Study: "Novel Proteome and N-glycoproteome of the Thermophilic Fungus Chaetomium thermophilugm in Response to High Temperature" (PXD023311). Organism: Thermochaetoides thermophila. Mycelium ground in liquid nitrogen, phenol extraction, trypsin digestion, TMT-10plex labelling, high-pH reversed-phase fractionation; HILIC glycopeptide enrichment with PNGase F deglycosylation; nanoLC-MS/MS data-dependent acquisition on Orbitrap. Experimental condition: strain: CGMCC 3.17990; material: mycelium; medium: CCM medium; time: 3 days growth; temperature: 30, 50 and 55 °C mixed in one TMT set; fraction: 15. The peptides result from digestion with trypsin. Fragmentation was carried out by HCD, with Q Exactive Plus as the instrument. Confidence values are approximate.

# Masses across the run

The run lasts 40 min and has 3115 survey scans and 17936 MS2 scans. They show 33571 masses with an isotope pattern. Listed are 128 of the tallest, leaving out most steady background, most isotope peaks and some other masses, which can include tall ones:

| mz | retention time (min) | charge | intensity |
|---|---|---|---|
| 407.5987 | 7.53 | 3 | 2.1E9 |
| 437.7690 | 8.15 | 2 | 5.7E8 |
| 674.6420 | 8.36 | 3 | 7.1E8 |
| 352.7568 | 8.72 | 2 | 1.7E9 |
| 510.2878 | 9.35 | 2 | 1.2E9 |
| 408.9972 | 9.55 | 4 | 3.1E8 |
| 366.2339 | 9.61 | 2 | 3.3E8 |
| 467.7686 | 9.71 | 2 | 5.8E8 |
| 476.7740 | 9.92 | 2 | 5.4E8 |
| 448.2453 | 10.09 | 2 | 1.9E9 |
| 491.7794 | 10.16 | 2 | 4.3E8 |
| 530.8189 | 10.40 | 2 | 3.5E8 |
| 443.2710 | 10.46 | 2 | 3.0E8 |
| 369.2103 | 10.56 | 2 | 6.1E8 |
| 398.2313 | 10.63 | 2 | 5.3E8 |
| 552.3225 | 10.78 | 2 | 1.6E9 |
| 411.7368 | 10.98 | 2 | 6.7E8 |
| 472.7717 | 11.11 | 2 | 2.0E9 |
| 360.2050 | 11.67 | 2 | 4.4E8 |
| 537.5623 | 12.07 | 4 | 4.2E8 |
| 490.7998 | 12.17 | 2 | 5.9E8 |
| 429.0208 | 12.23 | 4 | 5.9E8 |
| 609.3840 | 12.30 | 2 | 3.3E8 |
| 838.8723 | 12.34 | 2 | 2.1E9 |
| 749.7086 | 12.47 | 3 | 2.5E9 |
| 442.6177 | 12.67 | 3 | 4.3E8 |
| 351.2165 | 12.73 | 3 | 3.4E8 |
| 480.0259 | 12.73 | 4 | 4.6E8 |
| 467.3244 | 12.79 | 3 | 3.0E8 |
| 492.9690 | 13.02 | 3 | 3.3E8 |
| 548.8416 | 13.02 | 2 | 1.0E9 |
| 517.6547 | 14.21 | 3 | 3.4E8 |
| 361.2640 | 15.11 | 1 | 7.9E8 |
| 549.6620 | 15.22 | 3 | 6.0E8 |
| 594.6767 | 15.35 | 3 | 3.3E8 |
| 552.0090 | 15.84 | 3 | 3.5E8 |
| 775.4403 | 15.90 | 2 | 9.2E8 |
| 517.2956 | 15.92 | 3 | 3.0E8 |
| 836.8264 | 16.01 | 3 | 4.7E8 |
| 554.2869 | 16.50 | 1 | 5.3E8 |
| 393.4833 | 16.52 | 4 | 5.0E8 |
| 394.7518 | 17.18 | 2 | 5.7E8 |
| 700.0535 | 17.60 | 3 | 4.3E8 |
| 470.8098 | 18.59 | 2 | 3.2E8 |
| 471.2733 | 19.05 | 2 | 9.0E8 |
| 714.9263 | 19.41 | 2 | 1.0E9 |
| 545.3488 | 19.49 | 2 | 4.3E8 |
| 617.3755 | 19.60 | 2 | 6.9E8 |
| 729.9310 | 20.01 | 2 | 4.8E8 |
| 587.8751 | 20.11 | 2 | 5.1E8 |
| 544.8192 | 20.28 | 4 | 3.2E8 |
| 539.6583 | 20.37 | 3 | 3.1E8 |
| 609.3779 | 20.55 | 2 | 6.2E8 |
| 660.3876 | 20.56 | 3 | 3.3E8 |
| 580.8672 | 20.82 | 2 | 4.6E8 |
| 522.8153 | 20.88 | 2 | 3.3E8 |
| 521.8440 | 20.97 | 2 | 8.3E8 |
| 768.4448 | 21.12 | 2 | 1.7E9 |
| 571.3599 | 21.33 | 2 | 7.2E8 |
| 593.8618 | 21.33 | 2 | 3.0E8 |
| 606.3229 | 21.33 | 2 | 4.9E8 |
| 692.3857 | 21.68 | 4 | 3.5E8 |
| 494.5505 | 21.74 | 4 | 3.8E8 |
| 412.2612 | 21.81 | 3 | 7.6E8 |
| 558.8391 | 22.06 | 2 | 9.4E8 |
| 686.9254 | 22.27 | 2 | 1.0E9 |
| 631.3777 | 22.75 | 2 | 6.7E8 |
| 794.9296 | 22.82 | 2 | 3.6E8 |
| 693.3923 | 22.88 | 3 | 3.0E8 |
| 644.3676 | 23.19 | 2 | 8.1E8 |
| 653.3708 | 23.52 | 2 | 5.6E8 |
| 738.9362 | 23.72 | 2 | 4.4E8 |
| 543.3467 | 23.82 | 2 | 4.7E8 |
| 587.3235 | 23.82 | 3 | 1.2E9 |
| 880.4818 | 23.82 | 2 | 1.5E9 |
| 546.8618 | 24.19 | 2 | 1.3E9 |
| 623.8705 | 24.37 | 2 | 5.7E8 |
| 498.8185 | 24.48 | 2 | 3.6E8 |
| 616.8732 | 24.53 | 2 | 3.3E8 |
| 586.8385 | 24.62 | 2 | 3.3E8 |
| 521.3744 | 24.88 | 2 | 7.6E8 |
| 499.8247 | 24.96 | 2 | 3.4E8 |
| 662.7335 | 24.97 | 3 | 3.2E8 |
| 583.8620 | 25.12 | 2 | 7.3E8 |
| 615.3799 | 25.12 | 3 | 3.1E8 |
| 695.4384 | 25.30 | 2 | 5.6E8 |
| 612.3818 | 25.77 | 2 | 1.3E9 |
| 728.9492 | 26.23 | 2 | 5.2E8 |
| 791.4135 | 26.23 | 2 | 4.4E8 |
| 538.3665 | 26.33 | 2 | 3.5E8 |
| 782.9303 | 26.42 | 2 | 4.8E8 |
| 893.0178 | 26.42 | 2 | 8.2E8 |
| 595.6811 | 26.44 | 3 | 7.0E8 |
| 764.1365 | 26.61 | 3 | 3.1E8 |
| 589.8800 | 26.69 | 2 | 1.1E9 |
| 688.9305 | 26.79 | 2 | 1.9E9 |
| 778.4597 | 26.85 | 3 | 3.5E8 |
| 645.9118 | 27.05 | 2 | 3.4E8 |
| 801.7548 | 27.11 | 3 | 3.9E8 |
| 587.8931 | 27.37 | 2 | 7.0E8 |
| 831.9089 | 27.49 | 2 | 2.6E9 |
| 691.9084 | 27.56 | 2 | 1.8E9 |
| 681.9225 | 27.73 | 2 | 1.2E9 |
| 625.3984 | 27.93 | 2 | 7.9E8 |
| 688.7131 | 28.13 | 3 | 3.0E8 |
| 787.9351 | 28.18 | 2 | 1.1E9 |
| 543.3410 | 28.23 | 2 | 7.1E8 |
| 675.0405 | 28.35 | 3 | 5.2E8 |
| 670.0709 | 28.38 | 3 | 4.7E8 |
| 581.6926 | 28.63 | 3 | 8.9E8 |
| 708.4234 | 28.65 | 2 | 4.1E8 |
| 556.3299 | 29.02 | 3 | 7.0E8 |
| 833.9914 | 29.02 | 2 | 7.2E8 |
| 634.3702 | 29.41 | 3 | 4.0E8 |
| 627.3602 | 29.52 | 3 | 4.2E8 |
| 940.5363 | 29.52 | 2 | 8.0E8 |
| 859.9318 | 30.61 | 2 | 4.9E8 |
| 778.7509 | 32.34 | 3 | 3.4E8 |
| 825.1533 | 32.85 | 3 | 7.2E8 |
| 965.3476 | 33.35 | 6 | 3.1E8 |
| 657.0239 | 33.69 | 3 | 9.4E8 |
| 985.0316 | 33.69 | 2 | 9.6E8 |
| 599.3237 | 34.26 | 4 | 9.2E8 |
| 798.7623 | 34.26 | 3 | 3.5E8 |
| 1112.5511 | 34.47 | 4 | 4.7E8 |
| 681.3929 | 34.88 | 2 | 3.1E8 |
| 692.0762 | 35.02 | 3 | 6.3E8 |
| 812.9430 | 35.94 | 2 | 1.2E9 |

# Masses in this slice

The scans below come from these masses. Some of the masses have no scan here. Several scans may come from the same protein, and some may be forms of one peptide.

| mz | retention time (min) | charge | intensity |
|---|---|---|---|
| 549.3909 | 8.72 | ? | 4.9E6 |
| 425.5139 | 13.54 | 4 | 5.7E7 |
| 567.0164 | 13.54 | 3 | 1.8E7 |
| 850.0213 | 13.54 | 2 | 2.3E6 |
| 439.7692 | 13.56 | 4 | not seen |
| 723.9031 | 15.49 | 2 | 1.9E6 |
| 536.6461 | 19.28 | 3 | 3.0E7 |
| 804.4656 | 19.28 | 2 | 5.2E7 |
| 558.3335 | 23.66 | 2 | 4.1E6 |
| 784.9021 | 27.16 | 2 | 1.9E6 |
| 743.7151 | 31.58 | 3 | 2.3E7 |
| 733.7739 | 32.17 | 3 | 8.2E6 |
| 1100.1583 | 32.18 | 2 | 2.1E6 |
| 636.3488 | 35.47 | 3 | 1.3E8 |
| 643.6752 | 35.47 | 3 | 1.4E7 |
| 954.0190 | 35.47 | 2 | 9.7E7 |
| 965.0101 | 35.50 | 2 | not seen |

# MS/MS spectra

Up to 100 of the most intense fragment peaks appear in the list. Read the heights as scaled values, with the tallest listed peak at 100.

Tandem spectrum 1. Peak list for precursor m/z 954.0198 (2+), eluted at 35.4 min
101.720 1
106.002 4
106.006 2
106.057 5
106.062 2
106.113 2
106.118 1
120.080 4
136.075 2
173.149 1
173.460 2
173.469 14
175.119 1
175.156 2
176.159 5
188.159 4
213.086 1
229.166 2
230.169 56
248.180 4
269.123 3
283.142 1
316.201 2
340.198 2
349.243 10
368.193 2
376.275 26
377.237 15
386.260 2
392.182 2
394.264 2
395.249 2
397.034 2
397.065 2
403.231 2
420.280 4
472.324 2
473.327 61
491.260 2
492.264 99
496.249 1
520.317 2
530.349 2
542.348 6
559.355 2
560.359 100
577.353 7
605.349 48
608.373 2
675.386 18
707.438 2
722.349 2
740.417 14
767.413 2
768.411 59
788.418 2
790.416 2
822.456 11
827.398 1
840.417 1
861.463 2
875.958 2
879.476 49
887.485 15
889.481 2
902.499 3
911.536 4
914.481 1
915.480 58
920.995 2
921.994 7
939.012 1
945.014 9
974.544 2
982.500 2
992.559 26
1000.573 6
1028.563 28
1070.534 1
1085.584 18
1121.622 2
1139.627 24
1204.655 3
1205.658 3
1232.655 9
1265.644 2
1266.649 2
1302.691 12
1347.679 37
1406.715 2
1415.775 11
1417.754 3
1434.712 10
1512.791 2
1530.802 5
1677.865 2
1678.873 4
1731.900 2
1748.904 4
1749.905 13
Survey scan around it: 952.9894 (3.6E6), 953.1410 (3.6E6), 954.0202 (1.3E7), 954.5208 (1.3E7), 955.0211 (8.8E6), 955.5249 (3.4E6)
What each peak is:
m/z 120.080: imm. F
m/z 136.075: imm. Y
m/z 230.169: tag ion
m/z 349.243: a1
m/z 376.275: y1
m/z 377.237: b1
m/z 392.182: DLY internal
m/z 473.327: y2
m/z 492.264: b2
m/z 542.348: y3-H2O
m/z 560.359: y3
m/z 577.353: a3
m/z 605.349: b3
m/z 675.386: y4
m/z 740.417: a4
m/z 768.411: b4
m/z 822.456: y5
m/z 861.463: y6-H2O
m/z 879.476: y6
m/z 887.485: a5
m/z 915.480: b5
m/z 945.014: p-H2O(2+)
m/z 974.544: y7-H2O
m/z 992.559: y7
m/z 1000.573: a6
m/z 1028.563: b6
m/z 1085.584: b7
m/z 1121.622: y8-H2O
m/z 1139.627: y8
m/z 1204.655: a8
m/z 1205.658: a8+i
m/z 1232.655: b8
m/z 1302.691: y9
m/z 1347.679: b9
m/z 1406.715: a10
m/z 1415.775: y10
m/z 1434.712: b10
m/z 1512.791: y11-H2O
m/z 1530.802: y11
Candidates:
1. [+229.1629]-FDLYFLGFDSPK[+229.1629] (99%)
Source protein: Lactoylglutathione lyase (CTHT_0043200, G0SAR3, Chaetomium thermophilum)

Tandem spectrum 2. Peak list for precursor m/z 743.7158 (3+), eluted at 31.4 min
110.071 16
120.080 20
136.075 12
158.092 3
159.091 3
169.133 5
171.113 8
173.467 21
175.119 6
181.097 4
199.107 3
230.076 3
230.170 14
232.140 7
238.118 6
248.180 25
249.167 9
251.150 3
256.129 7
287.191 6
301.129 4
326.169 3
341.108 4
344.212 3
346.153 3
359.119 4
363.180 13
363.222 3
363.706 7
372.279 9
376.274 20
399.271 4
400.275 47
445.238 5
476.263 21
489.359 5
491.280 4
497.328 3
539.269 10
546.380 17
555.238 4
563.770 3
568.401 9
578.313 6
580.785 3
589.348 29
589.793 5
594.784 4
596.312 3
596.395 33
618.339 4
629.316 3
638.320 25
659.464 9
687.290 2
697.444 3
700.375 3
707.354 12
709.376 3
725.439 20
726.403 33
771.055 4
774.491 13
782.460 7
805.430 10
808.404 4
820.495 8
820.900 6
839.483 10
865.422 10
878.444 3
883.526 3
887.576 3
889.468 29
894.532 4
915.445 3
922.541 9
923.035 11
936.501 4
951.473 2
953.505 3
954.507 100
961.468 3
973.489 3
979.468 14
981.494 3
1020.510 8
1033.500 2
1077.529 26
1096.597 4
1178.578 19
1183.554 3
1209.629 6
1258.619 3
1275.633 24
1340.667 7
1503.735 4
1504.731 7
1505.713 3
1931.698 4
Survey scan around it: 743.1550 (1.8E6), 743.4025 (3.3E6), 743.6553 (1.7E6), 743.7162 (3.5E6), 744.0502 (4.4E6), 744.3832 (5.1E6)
What each peak is:
m/z 110.071: imm. H
m/z 136.075: imm. Y
m/z 158.092: y1-NH3
m/z 171.113: PT-CO internal
m/z 175.119: y1
m/z 181.097: PT-H2O internal
m/z 199.107: PT internal
m/z 230.076: GGD internal
m/z 230.170: tag ion
m/z 232.140: y2
m/z 238.118: PTG-H2O internal
m/z 251.150: HL internal
m/z 256.129: PTG internal
m/z 287.191: b1
m/z 301.129: YH internal
m/z 326.169: PVE internal
m/z 346.153: y3-NH3
m/z 359.119: EGGD internal
m/z 363.180: y3
m/z 363.706: y6(2+)
m/z 372.279: a2
m/z 400.275: b2
m/z 445.238: y7(2+)
m/z 476.263: y4
m/z 497.328: b3
m/z 539.269: y9(2+)
m/z 555.238: PVEGGD internal
m/z 568.401: a4
m/z 580.785: y10-H2O(2+)
m/z 589.348: y5
m/z 589.793: y10(2+)
m/z 596.395: b4
m/z 629.316: y11-H2O(2+)
m/z 638.320: y11(2+)
m/z 687.290: PTGMYH internal
m/z 697.444: a5
m/z 709.376: y6-NH3
m/z 725.439: b5
m/z 726.403: y6
m/z 782.460: b6
m/z 820.900: b14(2+)
m/z 839.483: b7
m/z 889.468: y7
m/z 936.501: b8-H2O
m/z 954.507: b8
m/z 1020.510: y8
m/z 1077.529: y9
m/z 1178.578: y10
m/z 1209.629: b11
m/z 1275.633: y11
m/z 1340.667: b12
m/z 1503.735: b13
m/z 1504.731: b13+i
Candidates:
1. [+229.1629]-GLPVEGGDPTGMYHLIMGR (99%)
Source protein: Cholesterol oxidase (CTHT_0027980, G0S7F7, Chaetomium thermophilum)

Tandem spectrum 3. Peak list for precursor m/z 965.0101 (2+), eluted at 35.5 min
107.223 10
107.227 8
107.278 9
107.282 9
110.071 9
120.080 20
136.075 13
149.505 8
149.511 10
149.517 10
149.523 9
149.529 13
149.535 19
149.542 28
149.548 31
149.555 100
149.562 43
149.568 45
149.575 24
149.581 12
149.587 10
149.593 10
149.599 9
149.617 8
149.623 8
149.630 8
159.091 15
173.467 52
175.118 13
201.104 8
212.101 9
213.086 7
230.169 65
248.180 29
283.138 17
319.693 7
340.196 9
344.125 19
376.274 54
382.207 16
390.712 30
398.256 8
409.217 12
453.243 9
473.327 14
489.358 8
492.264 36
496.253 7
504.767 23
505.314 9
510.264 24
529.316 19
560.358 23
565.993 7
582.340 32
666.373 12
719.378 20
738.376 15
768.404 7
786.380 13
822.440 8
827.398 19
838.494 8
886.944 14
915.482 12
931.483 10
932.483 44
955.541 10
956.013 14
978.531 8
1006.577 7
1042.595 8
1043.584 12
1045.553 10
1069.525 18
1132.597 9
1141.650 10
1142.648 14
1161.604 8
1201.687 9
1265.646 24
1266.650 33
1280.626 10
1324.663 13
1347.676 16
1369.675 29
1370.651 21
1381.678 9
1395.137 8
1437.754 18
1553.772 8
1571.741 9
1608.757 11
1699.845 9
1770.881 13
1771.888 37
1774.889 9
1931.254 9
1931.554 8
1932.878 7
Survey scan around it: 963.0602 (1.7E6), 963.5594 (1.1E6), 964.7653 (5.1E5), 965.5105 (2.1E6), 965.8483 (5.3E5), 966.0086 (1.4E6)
Compared with scan 1, this peptide measures about 21.98 Da heavier. Recurring here: scan 1's b2, b4, b5, y1, y2 and y3. Moved by the same mass: that scan's b9 to 1369.675, y8 to 1161.604, y9 to 1324.663, y10 to 1437.754.
What each peak is:
m/z 120.080: imm. F
m/z 136.075: imm. Y
m/z 230.169: tag ion
m/z 376.274: y1
m/z 473.327: y2
m/z 492.264: b2
m/z 560.358: y3
m/z 719.378: y10(2+)
m/z 768.404: b4
m/z 827.398: y5-NH3
m/z 915.482: b5
m/z 956.013: p-H2O(2+)
m/z 1161.604: y8
m/z 1324.663: y9
m/z 1369.675: b9
m/z 1437.754: y10
Candidates:
1. [+229.1629]-FDLYFLGFDSPK[+229.1629] with a sodium ion in place of a proton (+21.982 Da) (unlocalised) (90%)
Source protein: Lactoylglutathione lyase (CTHT_0043200, G0SAR3, Chaetomium thermophilum)

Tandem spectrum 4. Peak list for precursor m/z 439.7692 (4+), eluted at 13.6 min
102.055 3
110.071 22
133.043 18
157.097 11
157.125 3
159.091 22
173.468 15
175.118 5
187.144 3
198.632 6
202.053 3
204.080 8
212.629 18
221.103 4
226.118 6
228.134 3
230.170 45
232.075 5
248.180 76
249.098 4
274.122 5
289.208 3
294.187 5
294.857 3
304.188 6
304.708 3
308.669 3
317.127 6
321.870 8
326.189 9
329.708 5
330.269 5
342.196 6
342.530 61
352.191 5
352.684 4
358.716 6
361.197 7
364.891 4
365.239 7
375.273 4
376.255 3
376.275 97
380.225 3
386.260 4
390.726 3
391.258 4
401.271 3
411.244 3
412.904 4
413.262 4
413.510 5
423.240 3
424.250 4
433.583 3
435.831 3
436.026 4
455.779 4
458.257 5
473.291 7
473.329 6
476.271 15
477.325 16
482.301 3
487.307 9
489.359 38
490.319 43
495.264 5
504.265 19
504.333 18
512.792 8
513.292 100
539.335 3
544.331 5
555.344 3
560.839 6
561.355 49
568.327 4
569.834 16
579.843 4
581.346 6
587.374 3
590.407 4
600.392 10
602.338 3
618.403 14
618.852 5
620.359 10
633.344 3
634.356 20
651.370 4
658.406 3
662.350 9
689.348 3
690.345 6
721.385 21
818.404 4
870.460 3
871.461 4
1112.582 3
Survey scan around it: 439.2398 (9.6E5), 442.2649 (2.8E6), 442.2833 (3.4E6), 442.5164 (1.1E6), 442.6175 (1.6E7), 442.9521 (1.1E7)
What each peak is:
m/z 102.055: imm. E
m/z 110.071: imm. H
m/z 212.629: b1(2+)
m/z 230.170: tag ion
m/z 304.188: b3(3+)
m/z 342.530: b4(3+)
m/z 376.275: y1
m/z 380.225: b5(3+)
m/z 391.258: b2(2+)
m/z 423.240: b6(3+)
m/z 424.250: b1
m/z 455.779: b3(2+)
m/z 489.359: y2
m/z 513.292: b4(2+)
m/z 569.834: b5(2+)
m/z 600.392: y3-H2O
m/z 602.338: K[+229.1629]ED internal
m/z 618.403: y3
m/z 634.356: b6(2+)
Candidates:
1. [+229.1629]-H[+57.0215]K[+229.1629]EDLELK[+229.1629] (90%)
Source protein: Eukaryotic translation initiation factor 3 subunit A (TIF32, G0SHB1, Chaetomium thermophilum)

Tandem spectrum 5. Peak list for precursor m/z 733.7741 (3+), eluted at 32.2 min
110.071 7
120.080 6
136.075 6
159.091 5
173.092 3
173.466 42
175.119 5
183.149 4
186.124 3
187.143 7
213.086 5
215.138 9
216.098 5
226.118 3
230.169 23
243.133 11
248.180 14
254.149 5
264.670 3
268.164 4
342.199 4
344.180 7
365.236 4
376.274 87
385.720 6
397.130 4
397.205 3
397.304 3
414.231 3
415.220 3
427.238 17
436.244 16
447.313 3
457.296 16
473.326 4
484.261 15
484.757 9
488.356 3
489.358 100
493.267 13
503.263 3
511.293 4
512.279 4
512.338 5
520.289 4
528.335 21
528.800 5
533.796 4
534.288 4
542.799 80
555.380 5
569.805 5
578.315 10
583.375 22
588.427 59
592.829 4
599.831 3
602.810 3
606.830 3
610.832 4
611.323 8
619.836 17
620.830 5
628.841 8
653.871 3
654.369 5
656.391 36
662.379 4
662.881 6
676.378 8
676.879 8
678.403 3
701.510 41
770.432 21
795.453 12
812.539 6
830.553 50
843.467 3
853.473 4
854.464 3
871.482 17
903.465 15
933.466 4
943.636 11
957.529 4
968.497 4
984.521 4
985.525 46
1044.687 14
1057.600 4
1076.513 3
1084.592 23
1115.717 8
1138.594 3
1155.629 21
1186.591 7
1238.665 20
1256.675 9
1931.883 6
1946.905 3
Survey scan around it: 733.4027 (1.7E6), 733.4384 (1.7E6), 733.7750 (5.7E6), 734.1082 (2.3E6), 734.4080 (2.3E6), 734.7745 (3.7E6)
What each peak is:
m/z 173.092: AT internal
m/z 187.143: TI-CO internal
m/z 215.138: TI internal
m/z 216.098: NT internal
m/z 230.169: tag ion
m/z 243.133: IE internal
m/z 342.199: ELV internal
m/z 344.180: TIE internal
m/z 376.274: y1
m/z 415.220: ATIE internal
m/z 457.296: b2
m/z 489.358: y2
m/z 528.335: b3
m/z 588.427: y3
m/z 656.391: b4
m/z 701.510: y4
m/z 770.432: b5
m/z 812.539: y5-H2O
m/z 830.553: y5
m/z 853.473: b6-H2O
m/z 871.482: b6
m/z 943.636: y6
m/z 957.529: a7
m/z 968.497: b7-NH3
m/z 985.525: b7
m/z 1044.687: y7
m/z 1084.592: b8
m/z 1115.717: y8
m/z 1138.594: b9-NH3
m/z 1155.629: b9
m/z 1238.665: b10-H2O
m/z 1256.675: b10
Candidates:
1. [+229.1629]-NIAQNTNVATIELVLK[+229.1629] (99%)
Source protein: Eukaryotic translation initiation factor 3 subunit A (TIF32, G0SHB1, Chaetomium thermophilum)

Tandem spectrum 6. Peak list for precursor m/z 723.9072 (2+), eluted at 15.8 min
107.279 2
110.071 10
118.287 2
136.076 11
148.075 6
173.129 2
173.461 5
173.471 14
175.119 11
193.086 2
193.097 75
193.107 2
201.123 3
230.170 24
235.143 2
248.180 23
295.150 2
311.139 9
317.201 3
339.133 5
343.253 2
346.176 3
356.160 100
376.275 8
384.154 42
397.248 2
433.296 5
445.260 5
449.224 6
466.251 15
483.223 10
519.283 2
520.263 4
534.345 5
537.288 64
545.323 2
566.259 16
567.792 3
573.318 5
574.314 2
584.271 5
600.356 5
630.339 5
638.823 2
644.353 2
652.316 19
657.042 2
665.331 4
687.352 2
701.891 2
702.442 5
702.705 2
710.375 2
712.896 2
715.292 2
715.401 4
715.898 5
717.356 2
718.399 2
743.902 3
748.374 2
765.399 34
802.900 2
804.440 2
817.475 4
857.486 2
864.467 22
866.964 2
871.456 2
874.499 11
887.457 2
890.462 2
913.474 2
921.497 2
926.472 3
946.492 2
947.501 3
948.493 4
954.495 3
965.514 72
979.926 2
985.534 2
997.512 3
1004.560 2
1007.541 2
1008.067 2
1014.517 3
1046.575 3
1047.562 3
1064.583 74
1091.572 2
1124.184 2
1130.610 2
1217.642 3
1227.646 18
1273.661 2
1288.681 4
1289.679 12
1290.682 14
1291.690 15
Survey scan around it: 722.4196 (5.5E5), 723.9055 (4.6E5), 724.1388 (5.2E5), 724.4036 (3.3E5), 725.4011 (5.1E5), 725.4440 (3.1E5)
What each peak is:
m/z 230.170: tag ion
m/z 317.201: b1
m/z 376.275: y1
m/z 433.296: y2
m/z 445.260: b2
m/z 534.345: y3
m/z 545.323: a3
m/z 573.318: b3
m/z 630.339: b4
m/z 715.401: p-NH3(2+)
m/z 715.898: p-NH3(2+)+i
m/z 817.475: y5
m/z 874.499: y6
m/z 913.474: b6
m/z 985.534: y7-NH3
m/z 1014.517: b7
m/z 1130.610: y8
Candidates:
1. [+229.1629]-SQQGPWTGK[+229.1629] (90%)
Source protein: Alpha/beta hydrolase fold-3 domain-containing protein (CTHT_0050600, G0SD29, Chaetomium thermophilum)

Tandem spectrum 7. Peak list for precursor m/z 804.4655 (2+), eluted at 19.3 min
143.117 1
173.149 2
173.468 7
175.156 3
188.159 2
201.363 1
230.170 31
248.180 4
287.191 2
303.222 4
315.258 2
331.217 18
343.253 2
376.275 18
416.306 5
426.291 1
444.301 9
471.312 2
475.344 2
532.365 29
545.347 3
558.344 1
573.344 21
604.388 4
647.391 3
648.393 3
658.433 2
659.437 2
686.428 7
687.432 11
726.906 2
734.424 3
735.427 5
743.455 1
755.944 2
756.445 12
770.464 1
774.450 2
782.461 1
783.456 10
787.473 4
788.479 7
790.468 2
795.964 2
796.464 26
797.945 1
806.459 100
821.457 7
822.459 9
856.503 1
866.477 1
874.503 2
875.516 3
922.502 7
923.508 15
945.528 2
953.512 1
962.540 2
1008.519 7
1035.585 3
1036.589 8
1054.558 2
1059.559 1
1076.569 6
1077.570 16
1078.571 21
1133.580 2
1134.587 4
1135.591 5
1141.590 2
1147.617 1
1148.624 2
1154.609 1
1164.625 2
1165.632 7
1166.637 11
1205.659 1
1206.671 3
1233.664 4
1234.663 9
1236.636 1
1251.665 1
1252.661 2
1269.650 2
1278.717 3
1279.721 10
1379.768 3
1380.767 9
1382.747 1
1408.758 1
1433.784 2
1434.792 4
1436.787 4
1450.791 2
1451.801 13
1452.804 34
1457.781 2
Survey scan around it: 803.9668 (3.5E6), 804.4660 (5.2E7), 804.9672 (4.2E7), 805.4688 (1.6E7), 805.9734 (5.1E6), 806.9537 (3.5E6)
What each peak is:
m/z 230.170: tag ion
m/z 303.222: a1
m/z 331.217: b1
m/z 376.275: y1
m/z 416.306: a2
m/z 426.291: b2-H2O
m/z 444.301: b2
m/z 475.344: y2
m/z 532.365: y3
m/z 545.347: a3
m/z 573.344: b3
m/z 647.391: y4
m/z 658.433: a4
m/z 686.428: b4
m/z 734.424: y5
m/z 787.473: b5
m/z 821.457: y6
m/z 856.503: b6-H2O
m/z 874.503: b6
m/z 922.502: y7
m/z 1035.585: y8
m/z 1076.569: b8
m/z 1133.580: b9
m/z 1164.625: y9
Candidates:
1. [+229.1629]-TIEITSSDGVK[+229.1629] (99%)
Source protein: Cholesterol oxidase (CTHT_0027980, G0S7F7, Chaetomium thermophilum)

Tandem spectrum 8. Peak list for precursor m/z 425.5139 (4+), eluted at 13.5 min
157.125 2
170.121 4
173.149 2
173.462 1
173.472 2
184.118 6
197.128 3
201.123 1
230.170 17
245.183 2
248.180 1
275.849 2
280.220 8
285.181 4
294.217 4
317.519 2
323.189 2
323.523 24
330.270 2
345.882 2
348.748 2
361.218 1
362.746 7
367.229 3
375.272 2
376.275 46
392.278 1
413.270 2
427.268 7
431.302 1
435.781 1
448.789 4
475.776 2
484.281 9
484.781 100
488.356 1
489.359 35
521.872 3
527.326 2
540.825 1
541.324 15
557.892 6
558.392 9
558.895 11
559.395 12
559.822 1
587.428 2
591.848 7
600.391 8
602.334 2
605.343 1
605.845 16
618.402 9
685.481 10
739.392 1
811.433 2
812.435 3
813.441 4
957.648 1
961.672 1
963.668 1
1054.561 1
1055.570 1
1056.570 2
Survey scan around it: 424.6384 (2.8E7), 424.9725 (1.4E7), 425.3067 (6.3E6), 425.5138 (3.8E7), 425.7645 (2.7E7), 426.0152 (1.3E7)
Relative to scan 4, the neutral mass is about 57.02 Da lighter. Shared peaks include scan 4's y1, y2 and y3. Moved by the same mass, divided by the ion's charge: scan 4's b1 to 367.229, b1(2+) to 184.118, b2(2+) to 362.746, b3(2+) to 427.268, b3(3+) to 285.181.
What each peak is:
m/z 184.118: b1(2+)
m/z 230.170: tag ion
m/z 245.183: y2(2+)
m/z 285.181: b3(3+)
m/z 323.523: b4(3+)
m/z 361.218: b5(3+)
m/z 362.746: b2(2+)
m/z 367.229: b1
m/z 376.275: y1
m/z 427.268: b3(2+)
m/z 475.776: b4-H2O(2+)
m/z 484.781: b4(2+)
m/z 489.359: y2
m/z 541.324: b5(2+)
m/z 600.391: y3-H2O
m/z 602.334: K[+229.1629]ED internal
m/z 605.845: b6(2+)
m/z 618.402: y3
Candidates:
1. [+229.1629]-HK[+229.1629]EDLELK[+229.1629] (99%)
Source protein: Eukaryotic translation initiation factor 3 subunit A (TIF32, G0SHB1, Chaetomium thermophilum)

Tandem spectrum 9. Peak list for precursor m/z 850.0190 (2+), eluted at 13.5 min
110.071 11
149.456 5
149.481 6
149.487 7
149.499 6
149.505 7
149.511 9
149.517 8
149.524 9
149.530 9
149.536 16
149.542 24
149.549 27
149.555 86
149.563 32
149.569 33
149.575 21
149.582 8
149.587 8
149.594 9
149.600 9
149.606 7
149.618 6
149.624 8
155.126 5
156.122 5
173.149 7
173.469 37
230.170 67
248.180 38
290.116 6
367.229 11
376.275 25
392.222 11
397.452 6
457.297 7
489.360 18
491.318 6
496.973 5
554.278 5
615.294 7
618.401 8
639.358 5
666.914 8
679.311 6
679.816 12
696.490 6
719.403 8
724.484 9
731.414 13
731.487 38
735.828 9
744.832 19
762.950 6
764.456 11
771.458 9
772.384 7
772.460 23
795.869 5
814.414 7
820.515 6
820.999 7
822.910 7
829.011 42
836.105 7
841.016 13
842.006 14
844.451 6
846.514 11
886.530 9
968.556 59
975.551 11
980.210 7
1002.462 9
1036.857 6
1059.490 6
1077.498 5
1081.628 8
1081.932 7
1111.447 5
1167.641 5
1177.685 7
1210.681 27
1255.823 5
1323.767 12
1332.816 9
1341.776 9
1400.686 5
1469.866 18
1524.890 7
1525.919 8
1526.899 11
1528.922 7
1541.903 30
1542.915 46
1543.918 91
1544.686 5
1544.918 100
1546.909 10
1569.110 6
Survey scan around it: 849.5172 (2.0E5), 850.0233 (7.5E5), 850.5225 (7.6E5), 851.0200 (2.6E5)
Same neutral mass as scan 8, at another charge and at about the same time. The peaks in common include that scan's b1, y1, y2 and y3.
What each peak is:
m/z 110.071: imm. H
m/z 230.170: tag ion
m/z 367.229: b1
m/z 376.275: y1
m/z 489.360: y2
m/z 618.401: y3
m/z 666.914: y7(2+)
m/z 696.490: a2
m/z 724.484: b2
m/z 731.487: y4
m/z 841.016: p-H2O(2+)
m/z 846.514: y5
m/z 968.556: b4
m/z 975.551: y6
m/z 1210.681: b6
m/z 1323.767: b7
m/z 1332.816: y7
Candidates:
1. [+229.1629]-HK[+229.1629]EDLELK[+229.1629] (99%)
Source protein: Eukaryotic translation initiation factor 3 subunit A (TIF32, G0SHB1, Chaetomium thermophilum)

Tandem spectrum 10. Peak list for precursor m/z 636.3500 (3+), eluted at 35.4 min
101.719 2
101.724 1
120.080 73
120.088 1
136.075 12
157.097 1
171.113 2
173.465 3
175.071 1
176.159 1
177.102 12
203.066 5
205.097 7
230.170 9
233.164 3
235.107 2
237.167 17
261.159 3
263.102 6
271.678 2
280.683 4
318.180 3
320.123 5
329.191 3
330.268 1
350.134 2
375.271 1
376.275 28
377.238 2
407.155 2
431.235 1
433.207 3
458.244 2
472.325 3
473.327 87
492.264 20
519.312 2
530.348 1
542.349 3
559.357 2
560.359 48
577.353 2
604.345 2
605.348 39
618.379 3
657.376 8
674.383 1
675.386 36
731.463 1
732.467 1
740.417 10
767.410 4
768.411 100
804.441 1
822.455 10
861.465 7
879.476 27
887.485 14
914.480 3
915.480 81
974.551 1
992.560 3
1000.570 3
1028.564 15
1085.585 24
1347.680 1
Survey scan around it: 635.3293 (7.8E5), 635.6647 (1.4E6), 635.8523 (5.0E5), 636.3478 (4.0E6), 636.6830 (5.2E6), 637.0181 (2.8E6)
Same neutral mass as scan 1, at another charge and at about the same time. Recurring here: that scan's b9, y1, y2, y3, y4, y5, y6 and y7.
What each peak is:
m/z 120.080: imm. F
m/z 136.075: imm. Y
m/z 171.113: LG internal
m/z 175.071: DS-CO internal
m/z 177.102: GF-CO internal
m/z 203.066: DS internal
m/z 205.097: GF internal
m/z 230.170: tag ion
m/z 233.164: FL-CO internal
m/z 235.107: FD-CO internal
m/z 237.167: y2(2+)
m/z 261.159: FL internal
m/z 263.102: FD internal
m/z 271.678: y3-H2O(2+)
m/z 280.683: y3(2+)
m/z 318.180: FLG internal
m/z 320.123: GFD internal
m/z 329.191: y4-H2O(2+)
m/z 350.134: FDS internal
m/z 376.275: y1
m/z 377.238: b1
m/z 407.155: GFDS internal
m/z 431.235: y6-H2O(2+)
m/z 433.207: LGFD internal
m/z 473.327: y2
m/z 492.264: b2
m/z 542.349: y3-H2O
m/z 560.359: y3
m/z 577.353: a3
m/z 605.348: b3
m/z 657.376: y4-H2O
m/z 675.386: y4
m/z 740.417: a4
m/z 768.411: b4
m/z 804.441: y5-H2O
m/z 822.455: y5
m/z 861.465: y6-H2O
m/z 879.476: y6
m/z 887.485: a5
m/z 915.480: b5
m/z 974.551: y7-H2O
m/z 992.560: y7
m/z 1000.570: a6
m/z 1028.564: b6
m/z 1085.585: b7
m/z 1347.680: b9
Candidates:
1. [+229.1629]-FDLYFLGFDSPK[+229.1629] (99%)
Source protein: Lactoylglutathione lyase (CTHT_0043200, G0SAR3, Chaetomium thermophilum)

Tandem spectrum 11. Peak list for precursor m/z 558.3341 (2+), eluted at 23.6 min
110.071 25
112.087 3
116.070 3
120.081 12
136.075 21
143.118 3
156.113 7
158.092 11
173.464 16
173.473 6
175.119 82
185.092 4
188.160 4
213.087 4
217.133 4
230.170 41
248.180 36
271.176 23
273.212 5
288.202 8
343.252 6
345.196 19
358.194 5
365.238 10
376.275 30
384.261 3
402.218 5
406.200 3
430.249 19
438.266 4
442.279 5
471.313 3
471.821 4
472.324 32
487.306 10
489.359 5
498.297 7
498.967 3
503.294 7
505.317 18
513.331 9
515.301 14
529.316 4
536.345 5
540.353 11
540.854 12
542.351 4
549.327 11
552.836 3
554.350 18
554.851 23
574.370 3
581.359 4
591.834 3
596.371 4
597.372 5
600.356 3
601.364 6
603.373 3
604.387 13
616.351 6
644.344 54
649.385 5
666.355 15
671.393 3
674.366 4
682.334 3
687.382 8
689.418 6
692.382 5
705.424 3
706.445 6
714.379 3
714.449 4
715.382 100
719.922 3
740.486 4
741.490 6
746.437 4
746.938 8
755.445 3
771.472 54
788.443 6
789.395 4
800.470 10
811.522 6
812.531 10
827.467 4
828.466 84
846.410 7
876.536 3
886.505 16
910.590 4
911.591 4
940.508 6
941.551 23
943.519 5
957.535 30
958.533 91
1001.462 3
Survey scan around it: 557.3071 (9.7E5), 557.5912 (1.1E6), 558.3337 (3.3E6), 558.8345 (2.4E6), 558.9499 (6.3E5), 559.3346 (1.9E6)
What each peak is:
m/z 112.087: imm. R-NH3
m/z 158.092: y1-NH3
m/z 175.119: y1
m/z 230.170: tag ion
m/z 271.176: y2-NH3
m/z 288.202: y2
m/z 384.261: y3-NH3
m/z 430.249: b2
m/z 472.324: y4
m/z 529.316: b3
m/z 549.327: p-H2O(2+)
m/z 616.351: a4
m/z 644.344: b4
m/z 687.382: a5
m/z 715.382: b5
m/z 800.470: a6
m/z 828.466: b6
m/z 941.551: b7
Candidates:
1. [+229.1629]-EAVDALLR (60%)
Source protein: Sin3 binding protein (CTHT_0025370, G0S5Y5, Chaetomium thermophilum), if the peptide is right
Probably co-isolated: [+229.1629]-EAPFDGYYQSIR [z=3] - y4 503.294, y5 666.355, b4 674.366, b5 789.395, y8 1001.462

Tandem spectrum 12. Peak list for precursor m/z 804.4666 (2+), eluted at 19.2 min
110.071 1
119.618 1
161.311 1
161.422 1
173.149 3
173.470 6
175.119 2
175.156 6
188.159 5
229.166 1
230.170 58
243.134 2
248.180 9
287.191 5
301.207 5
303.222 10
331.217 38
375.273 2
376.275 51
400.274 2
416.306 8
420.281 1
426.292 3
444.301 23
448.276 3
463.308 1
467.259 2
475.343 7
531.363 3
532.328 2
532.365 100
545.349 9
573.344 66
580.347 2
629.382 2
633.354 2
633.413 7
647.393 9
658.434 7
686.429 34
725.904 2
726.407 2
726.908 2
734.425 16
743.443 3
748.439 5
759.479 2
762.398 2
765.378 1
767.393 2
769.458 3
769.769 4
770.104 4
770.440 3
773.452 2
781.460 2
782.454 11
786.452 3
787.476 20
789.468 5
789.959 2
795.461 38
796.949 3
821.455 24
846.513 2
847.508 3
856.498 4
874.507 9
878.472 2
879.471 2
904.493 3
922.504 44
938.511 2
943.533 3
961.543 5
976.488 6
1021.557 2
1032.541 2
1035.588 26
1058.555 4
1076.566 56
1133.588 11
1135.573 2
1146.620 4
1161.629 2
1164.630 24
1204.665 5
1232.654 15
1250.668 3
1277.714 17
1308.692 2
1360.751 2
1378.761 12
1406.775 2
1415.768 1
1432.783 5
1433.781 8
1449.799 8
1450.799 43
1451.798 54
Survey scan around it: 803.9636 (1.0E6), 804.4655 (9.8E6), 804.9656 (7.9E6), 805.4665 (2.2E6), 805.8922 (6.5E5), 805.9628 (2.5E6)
Same precursor as scan 7 and at about the same time. Recurring here: scan 7's y2, y3, y4, y5, y6, y7, y8 and y9.
What each peak is:
m/z 230.170: tag ion
m/z 243.134: IE internal
m/z 303.222: a1
m/z 331.217: b1
m/z 376.275: y1
m/z 416.306: a2
m/z 426.292: b2-H2O
m/z 444.301: b2
m/z 475.343: y2
m/z 532.365: y3
m/z 545.349: a3
m/z 573.344: b3
m/z 629.382: y4-H2O
m/z 647.393: y4
m/z 658.434: a4
m/z 686.429: b4
m/z 734.425: y5
m/z 759.479: a5
m/z 769.458: b5-H2O
m/z 787.476: b5
m/z 795.461: p-H2O(2+)
m/z 821.455: y6
m/z 846.513: a6
m/z 856.498: b6-H2O
m/z 874.507: b6
m/z 904.493: y7-H2O
m/z 922.504: y7
m/z 943.533: b7-H2O
m/z 961.543: b7
m/z 1035.588: y8
m/z 1058.555: b8-H2O
m/z 1076.566: b8
m/z 1133.588: b9
m/z 1146.620: y9-H2O
m/z 1164.630: y9
m/z 1204.665: a10
m/z 1232.654: b10
m/z 1277.714: y10
Candidates:
1. [+229.1629]-TIEITSSDGVK[+229.1629] (99%)
Source protein: Cholesterol oxidase (CTHT_0027980, G0S7F7, Chaetomium thermophilum)

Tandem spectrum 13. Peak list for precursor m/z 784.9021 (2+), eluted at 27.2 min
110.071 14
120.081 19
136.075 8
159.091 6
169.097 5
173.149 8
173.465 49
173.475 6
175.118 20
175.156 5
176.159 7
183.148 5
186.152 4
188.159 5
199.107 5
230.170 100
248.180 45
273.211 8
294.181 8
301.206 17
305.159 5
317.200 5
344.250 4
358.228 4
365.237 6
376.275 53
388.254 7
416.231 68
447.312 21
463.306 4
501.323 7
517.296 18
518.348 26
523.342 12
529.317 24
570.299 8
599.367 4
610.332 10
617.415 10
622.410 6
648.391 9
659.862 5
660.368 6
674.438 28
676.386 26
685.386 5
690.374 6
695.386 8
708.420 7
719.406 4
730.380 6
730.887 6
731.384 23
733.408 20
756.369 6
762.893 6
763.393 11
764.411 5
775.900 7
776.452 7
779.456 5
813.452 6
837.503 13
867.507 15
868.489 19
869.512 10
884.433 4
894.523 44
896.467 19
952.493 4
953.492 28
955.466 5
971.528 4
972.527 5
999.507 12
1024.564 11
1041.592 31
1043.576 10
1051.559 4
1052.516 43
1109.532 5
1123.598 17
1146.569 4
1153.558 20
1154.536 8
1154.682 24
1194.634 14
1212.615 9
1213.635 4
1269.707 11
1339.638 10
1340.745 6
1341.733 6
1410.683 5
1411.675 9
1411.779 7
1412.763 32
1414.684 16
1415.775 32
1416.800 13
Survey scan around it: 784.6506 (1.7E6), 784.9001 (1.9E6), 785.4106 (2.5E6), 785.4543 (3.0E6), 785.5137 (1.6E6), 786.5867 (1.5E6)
What each peak is:
m/z 120.081: imm. F
m/z 159.091: imm. W
m/z 175.118: y1
m/z 230.170: tag ion
m/z 305.159: y2-NH3
m/z 388.254: a1
m/z 517.296: b2
m/z 570.299: y4
m/z 685.386: b4
m/z 756.369: y6
m/z 775.900: p-H2O(2+)
m/z 813.452: b5
m/z 884.433: y7
m/z 955.466: y8
m/z 999.507: b7
m/z 1052.516: y9
m/z 1146.569: b8
m/z 1153.558: y10
Candidates:
1. [+229.1629]-WTPAQGEFTFR (90%)
Source protein: Alpha-1,6-mannosyltransferase-like protein (CTHT_0014860, G0S1U6, Chaetomium thermophilum)

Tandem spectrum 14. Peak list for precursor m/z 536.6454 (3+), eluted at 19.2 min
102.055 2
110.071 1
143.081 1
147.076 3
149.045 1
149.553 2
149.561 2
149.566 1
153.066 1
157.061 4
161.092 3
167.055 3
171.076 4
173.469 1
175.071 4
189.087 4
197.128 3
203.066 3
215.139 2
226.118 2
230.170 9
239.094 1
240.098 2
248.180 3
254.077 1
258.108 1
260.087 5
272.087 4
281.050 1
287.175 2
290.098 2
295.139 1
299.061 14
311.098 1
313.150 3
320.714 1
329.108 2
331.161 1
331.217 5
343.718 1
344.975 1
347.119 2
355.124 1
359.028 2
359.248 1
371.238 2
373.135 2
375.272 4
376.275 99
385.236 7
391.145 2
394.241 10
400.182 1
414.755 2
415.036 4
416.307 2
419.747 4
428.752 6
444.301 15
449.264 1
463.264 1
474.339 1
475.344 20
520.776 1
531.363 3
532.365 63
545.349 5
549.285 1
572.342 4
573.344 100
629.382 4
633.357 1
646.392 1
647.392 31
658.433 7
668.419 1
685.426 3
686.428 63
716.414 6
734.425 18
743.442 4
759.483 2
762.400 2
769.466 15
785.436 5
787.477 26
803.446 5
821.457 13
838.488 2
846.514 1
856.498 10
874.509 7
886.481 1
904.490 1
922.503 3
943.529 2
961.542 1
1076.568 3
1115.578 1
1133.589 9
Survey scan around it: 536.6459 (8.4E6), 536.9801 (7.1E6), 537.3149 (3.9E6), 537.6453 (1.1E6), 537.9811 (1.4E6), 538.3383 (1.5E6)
The same neutral mass as scan 7, in a different charge state and at about the same time. The peaks in common include that scan's b9, y1, y2, y3, y4, y5, y6 and y7.
What each peak is:
m/z 102.055: imm. E
m/z 147.076: SS-CO internal
m/z 157.061: SS-H2O internal
m/z 161.092: TS-CO internal
m/z 171.076: TS-H2O internal
m/z 175.071: SS internal
m/z 189.087: TS internal
m/z 197.128: IT-H2O internal
m/z 203.066: SD internal
m/z 215.139: IT internal
m/z 230.170: tag ion
m/z 260.087: SDG internal
m/z 272.087: SSD-H2O internal
m/z 290.098: SSD internal
m/z 331.217: b1
m/z 347.119: SSDG internal
m/z 359.248: y1-NH3
m/z 376.275: y1
m/z 391.145: TSSD internal
m/z 416.307: a2
m/z 444.301: b2
m/z 475.344: y2
m/z 532.365: y3
m/z 545.349: a3
m/z 573.344: b3
m/z 629.382: y4-H2O
m/z 647.392: y4
m/z 658.433: a4
m/z 668.419: b4-H2O
m/z 686.428: b4
m/z 716.414: y5-H2O
m/z 734.425: y5
m/z 759.483: a5
m/z 769.466: b5-H2O
m/z 787.477: b5
m/z 803.446: y6-H2O
m/z 821.457: y6
m/z 846.514: a6
m/z 856.498: b6-H2O
m/z 874.509: b6
m/z 904.490: y7-H2O
m/z 922.503: y7
m/z 943.529: b7-H2O
m/z 961.542: b7
m/z 1076.568: b8
m/z 1115.578: b9-H2O
m/z 1133.589: b9
Candidates:
1. [+229.1629]-TIEITSSDGVK[+229.1629] (99%)
Source protein: Cholesterol oxidase (CTHT_0027980, G0S7F7, Chaetomium thermophilum)

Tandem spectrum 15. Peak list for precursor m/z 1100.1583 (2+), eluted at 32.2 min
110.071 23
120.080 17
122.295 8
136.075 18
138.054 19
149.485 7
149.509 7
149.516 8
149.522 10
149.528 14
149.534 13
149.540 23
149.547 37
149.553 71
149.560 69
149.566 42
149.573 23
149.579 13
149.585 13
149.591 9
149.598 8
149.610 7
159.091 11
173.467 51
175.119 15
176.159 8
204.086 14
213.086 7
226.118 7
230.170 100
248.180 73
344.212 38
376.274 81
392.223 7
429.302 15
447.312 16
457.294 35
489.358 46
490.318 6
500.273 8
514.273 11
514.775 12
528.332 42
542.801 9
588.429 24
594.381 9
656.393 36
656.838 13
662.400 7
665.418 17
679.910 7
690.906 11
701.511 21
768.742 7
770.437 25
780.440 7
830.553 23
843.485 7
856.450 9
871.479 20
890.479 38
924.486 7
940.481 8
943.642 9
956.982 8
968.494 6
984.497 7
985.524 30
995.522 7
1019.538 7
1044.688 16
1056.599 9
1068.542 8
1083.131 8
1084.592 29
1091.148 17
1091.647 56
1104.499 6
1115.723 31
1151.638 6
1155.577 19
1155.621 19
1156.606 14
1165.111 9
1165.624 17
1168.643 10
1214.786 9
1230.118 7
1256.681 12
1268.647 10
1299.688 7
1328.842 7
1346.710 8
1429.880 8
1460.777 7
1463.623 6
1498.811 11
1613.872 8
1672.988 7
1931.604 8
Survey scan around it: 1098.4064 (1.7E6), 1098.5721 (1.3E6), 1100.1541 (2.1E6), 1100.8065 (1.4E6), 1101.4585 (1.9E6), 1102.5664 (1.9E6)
The same neutral mass as scan 5, in a different charge state and at about the same time. Shared peaks include that scan's y1, y2, y3, y4, y5, y6, y7 and y8.
What each peak is:
m/z 230.170: tag ion
m/z 344.212: b1
m/z 376.274: y1
m/z 429.302: a2
m/z 457.294: b2
m/z 489.358: y2
m/z 528.332: b3
m/z 588.429: y3
m/z 656.393: b4
m/z 701.511: y4
m/z 770.437: b5
m/z 830.553: y5
m/z 843.485: a6
m/z 871.479: b6
m/z 943.642: y6
m/z 968.494: b7-NH3
m/z 985.524: b7
m/z 1044.688: y7
m/z 1056.599: a8
m/z 1084.592: b8
m/z 1091.148: p-H2O(2+)
m/z 1091.647: p-NH3(2+)
m/z 1115.723: y8
m/z 1155.621: b9
m/z 1214.786: y9
m/z 1256.681: b10
m/z 1328.842: y10
m/z 1429.880: y11
m/z 1498.811: b12
Candidates:
1. [+229.1629]-NIAQNTNVATIELVLK[+229.1629] (99%)
Source protein: Eukaryotic translation initiation factor 3 subunit A (TIF32, G0SHB1, Chaetomium thermophilum)

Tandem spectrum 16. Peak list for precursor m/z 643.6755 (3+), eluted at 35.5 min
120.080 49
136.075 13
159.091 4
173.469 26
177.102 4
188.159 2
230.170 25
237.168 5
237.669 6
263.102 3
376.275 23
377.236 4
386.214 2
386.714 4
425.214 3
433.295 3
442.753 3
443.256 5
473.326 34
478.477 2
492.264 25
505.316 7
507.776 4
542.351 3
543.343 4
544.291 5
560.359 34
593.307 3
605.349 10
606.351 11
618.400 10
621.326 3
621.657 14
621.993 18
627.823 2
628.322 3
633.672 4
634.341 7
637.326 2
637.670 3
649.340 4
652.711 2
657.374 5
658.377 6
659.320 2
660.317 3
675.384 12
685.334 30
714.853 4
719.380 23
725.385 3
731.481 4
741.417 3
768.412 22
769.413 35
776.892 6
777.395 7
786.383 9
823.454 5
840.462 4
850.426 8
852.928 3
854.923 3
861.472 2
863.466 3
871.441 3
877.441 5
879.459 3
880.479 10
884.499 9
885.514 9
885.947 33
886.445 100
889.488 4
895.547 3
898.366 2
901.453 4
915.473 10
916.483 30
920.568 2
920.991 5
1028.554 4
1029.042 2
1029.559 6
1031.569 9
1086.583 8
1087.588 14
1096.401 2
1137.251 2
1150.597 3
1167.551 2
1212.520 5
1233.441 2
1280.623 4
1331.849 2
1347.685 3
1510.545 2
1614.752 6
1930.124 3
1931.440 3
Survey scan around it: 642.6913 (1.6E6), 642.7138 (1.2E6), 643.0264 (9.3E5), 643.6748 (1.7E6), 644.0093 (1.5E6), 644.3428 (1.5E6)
Same neutral mass as scan 3, in a different charge state and at about the same time. The peaks in common include that scan's b2, b4, b5, y1, y2, y3 and y10(2+).
What each peak is:
m/z 120.080: imm. F
m/z 136.075: imm. Y
m/z 230.170: tag ion
m/z 237.168: y2(2+)
m/z 376.275: y1
m/z 377.236: b1
m/z 473.326: y2
m/z 492.264: b2
m/z 507.776: y7(2+)
m/z 542.351: y3-H2O
m/z 560.359: y3
m/z 605.349: b3
m/z 637.670: p-H2O(3+)
m/z 719.380: y10(2+)
m/z 768.412: b4
m/z 776.892: y11(2+)
m/z 777.395: y11(2+)+i
m/z 901.453: y6
m/z 915.473: b5
m/z 1028.554: b6
Candidates:
1. [+229.1629]-FDLYFLGFDSPK[+229.1629] with a sodium ion in place of a proton (+21.982 Da); the site is not settled (90%)
Source protein: Lactoylglutathione lyase (CTHT_0043200, G0SAR3, Chaetomium thermophilum)

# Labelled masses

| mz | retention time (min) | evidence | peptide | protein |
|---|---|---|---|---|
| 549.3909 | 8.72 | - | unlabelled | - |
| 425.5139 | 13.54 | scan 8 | [+229.1629]-HK[+229.1629]EDLELK[+229.1629] | TIF32 |
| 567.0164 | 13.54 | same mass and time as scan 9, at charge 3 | [+229.1629]-HK[+229.1629]EDLELK[+229.1629] | TIF32 |
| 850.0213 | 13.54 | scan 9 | [+229.1629]-HK[+229.1629]EDLELK[+229.1629] | TIF32 |
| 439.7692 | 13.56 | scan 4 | [+229.1629]-H[+57.0215]K[+229.1629]EDLELK[+229.1629] | TIF32 |
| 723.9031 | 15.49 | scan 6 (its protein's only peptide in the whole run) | [+229.1629]-SQQGPWTGK[+229.1629] | Alpha/beta hydrolase fold-3 domain-containing protein (G0SD29) (rests on one peptide) |
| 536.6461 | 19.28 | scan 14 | [+229.1629]-TIEITSSDGVK[+229.1629] | Cholesterol oxidase (G0S7F7) |
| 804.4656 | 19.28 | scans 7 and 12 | [+229.1629]-TIEITSSDGVK[+229.1629] | Cholesterol oxidase (G0S7F7) |
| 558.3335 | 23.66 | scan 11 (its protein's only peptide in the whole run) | [+229.1629]-EAVDALLR (uncertain) | Sin3 binding protein (G0S5Y5), if the peptide is right (rests on one peptide) |
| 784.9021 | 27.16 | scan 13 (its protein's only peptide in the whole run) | [+229.1629]-WTPAQGEFTFR | Alpha-1,6-mannosyltransferase-like protein (G0S1U6) (rests on one peptide) |
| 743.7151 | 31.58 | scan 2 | [+229.1629]-GLPVEGGDPTGMYHLIMGR | Cholesterol oxidase (G0S7F7) |
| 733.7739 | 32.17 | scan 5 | [+229.1629]-NIAQNTNVATIELVLK[+229.1629] | TIF32 |
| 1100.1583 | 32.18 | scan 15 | [+229.1629]-NIAQNTNVATIELVLK[+229.1629] | TIF32 |
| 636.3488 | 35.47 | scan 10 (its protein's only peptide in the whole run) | [+229.1629]-FDLYFLGFDSPK[+229.1629] | Lactoylglutathione lyase (G0SAR3) (rests on one peptide) |
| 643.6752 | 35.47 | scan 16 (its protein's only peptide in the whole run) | [+229.1629]-FDLYFLGFDSPK[+229.1629] with a sodium ion in place of a proton (+21.982 Da) (unlocalised) | Lactoylglutathione lyase (G0SAR3) (rests on one peptide) |
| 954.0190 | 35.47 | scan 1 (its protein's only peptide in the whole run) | [+229.1629]-FDLYFLGFDSPK[+229.1629] | Lactoylglutathione lyase (G0SAR3) (rests on one peptide) |
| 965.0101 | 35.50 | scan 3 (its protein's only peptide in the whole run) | [+229.1629]-FDLYFLGFDSPK[+229.1629], carrying a sodium ion in place of a proton (+21.982 Da) at an undetermined site | Lactoylglutathione lyase (G0SAR3) (rests on one peptide) |

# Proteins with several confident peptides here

- Scans 2, 7, 12 and 14: 2 peptides of Cholesterol oxidase (CTHT_0027980, G0S7F7, Chaetomium thermophilum). These scans cover residues 183-201 and 984-994 of its 1364 residues.
- Scans 4, 5, 8, 9 and 15: 2 peptides of Eukaryotic translation initiation factor 3 subunit A (TIF32, G0SHB1, Chaetomium thermophilum). These scans cover residues 78-93 and 764-771 of its 1086 residues.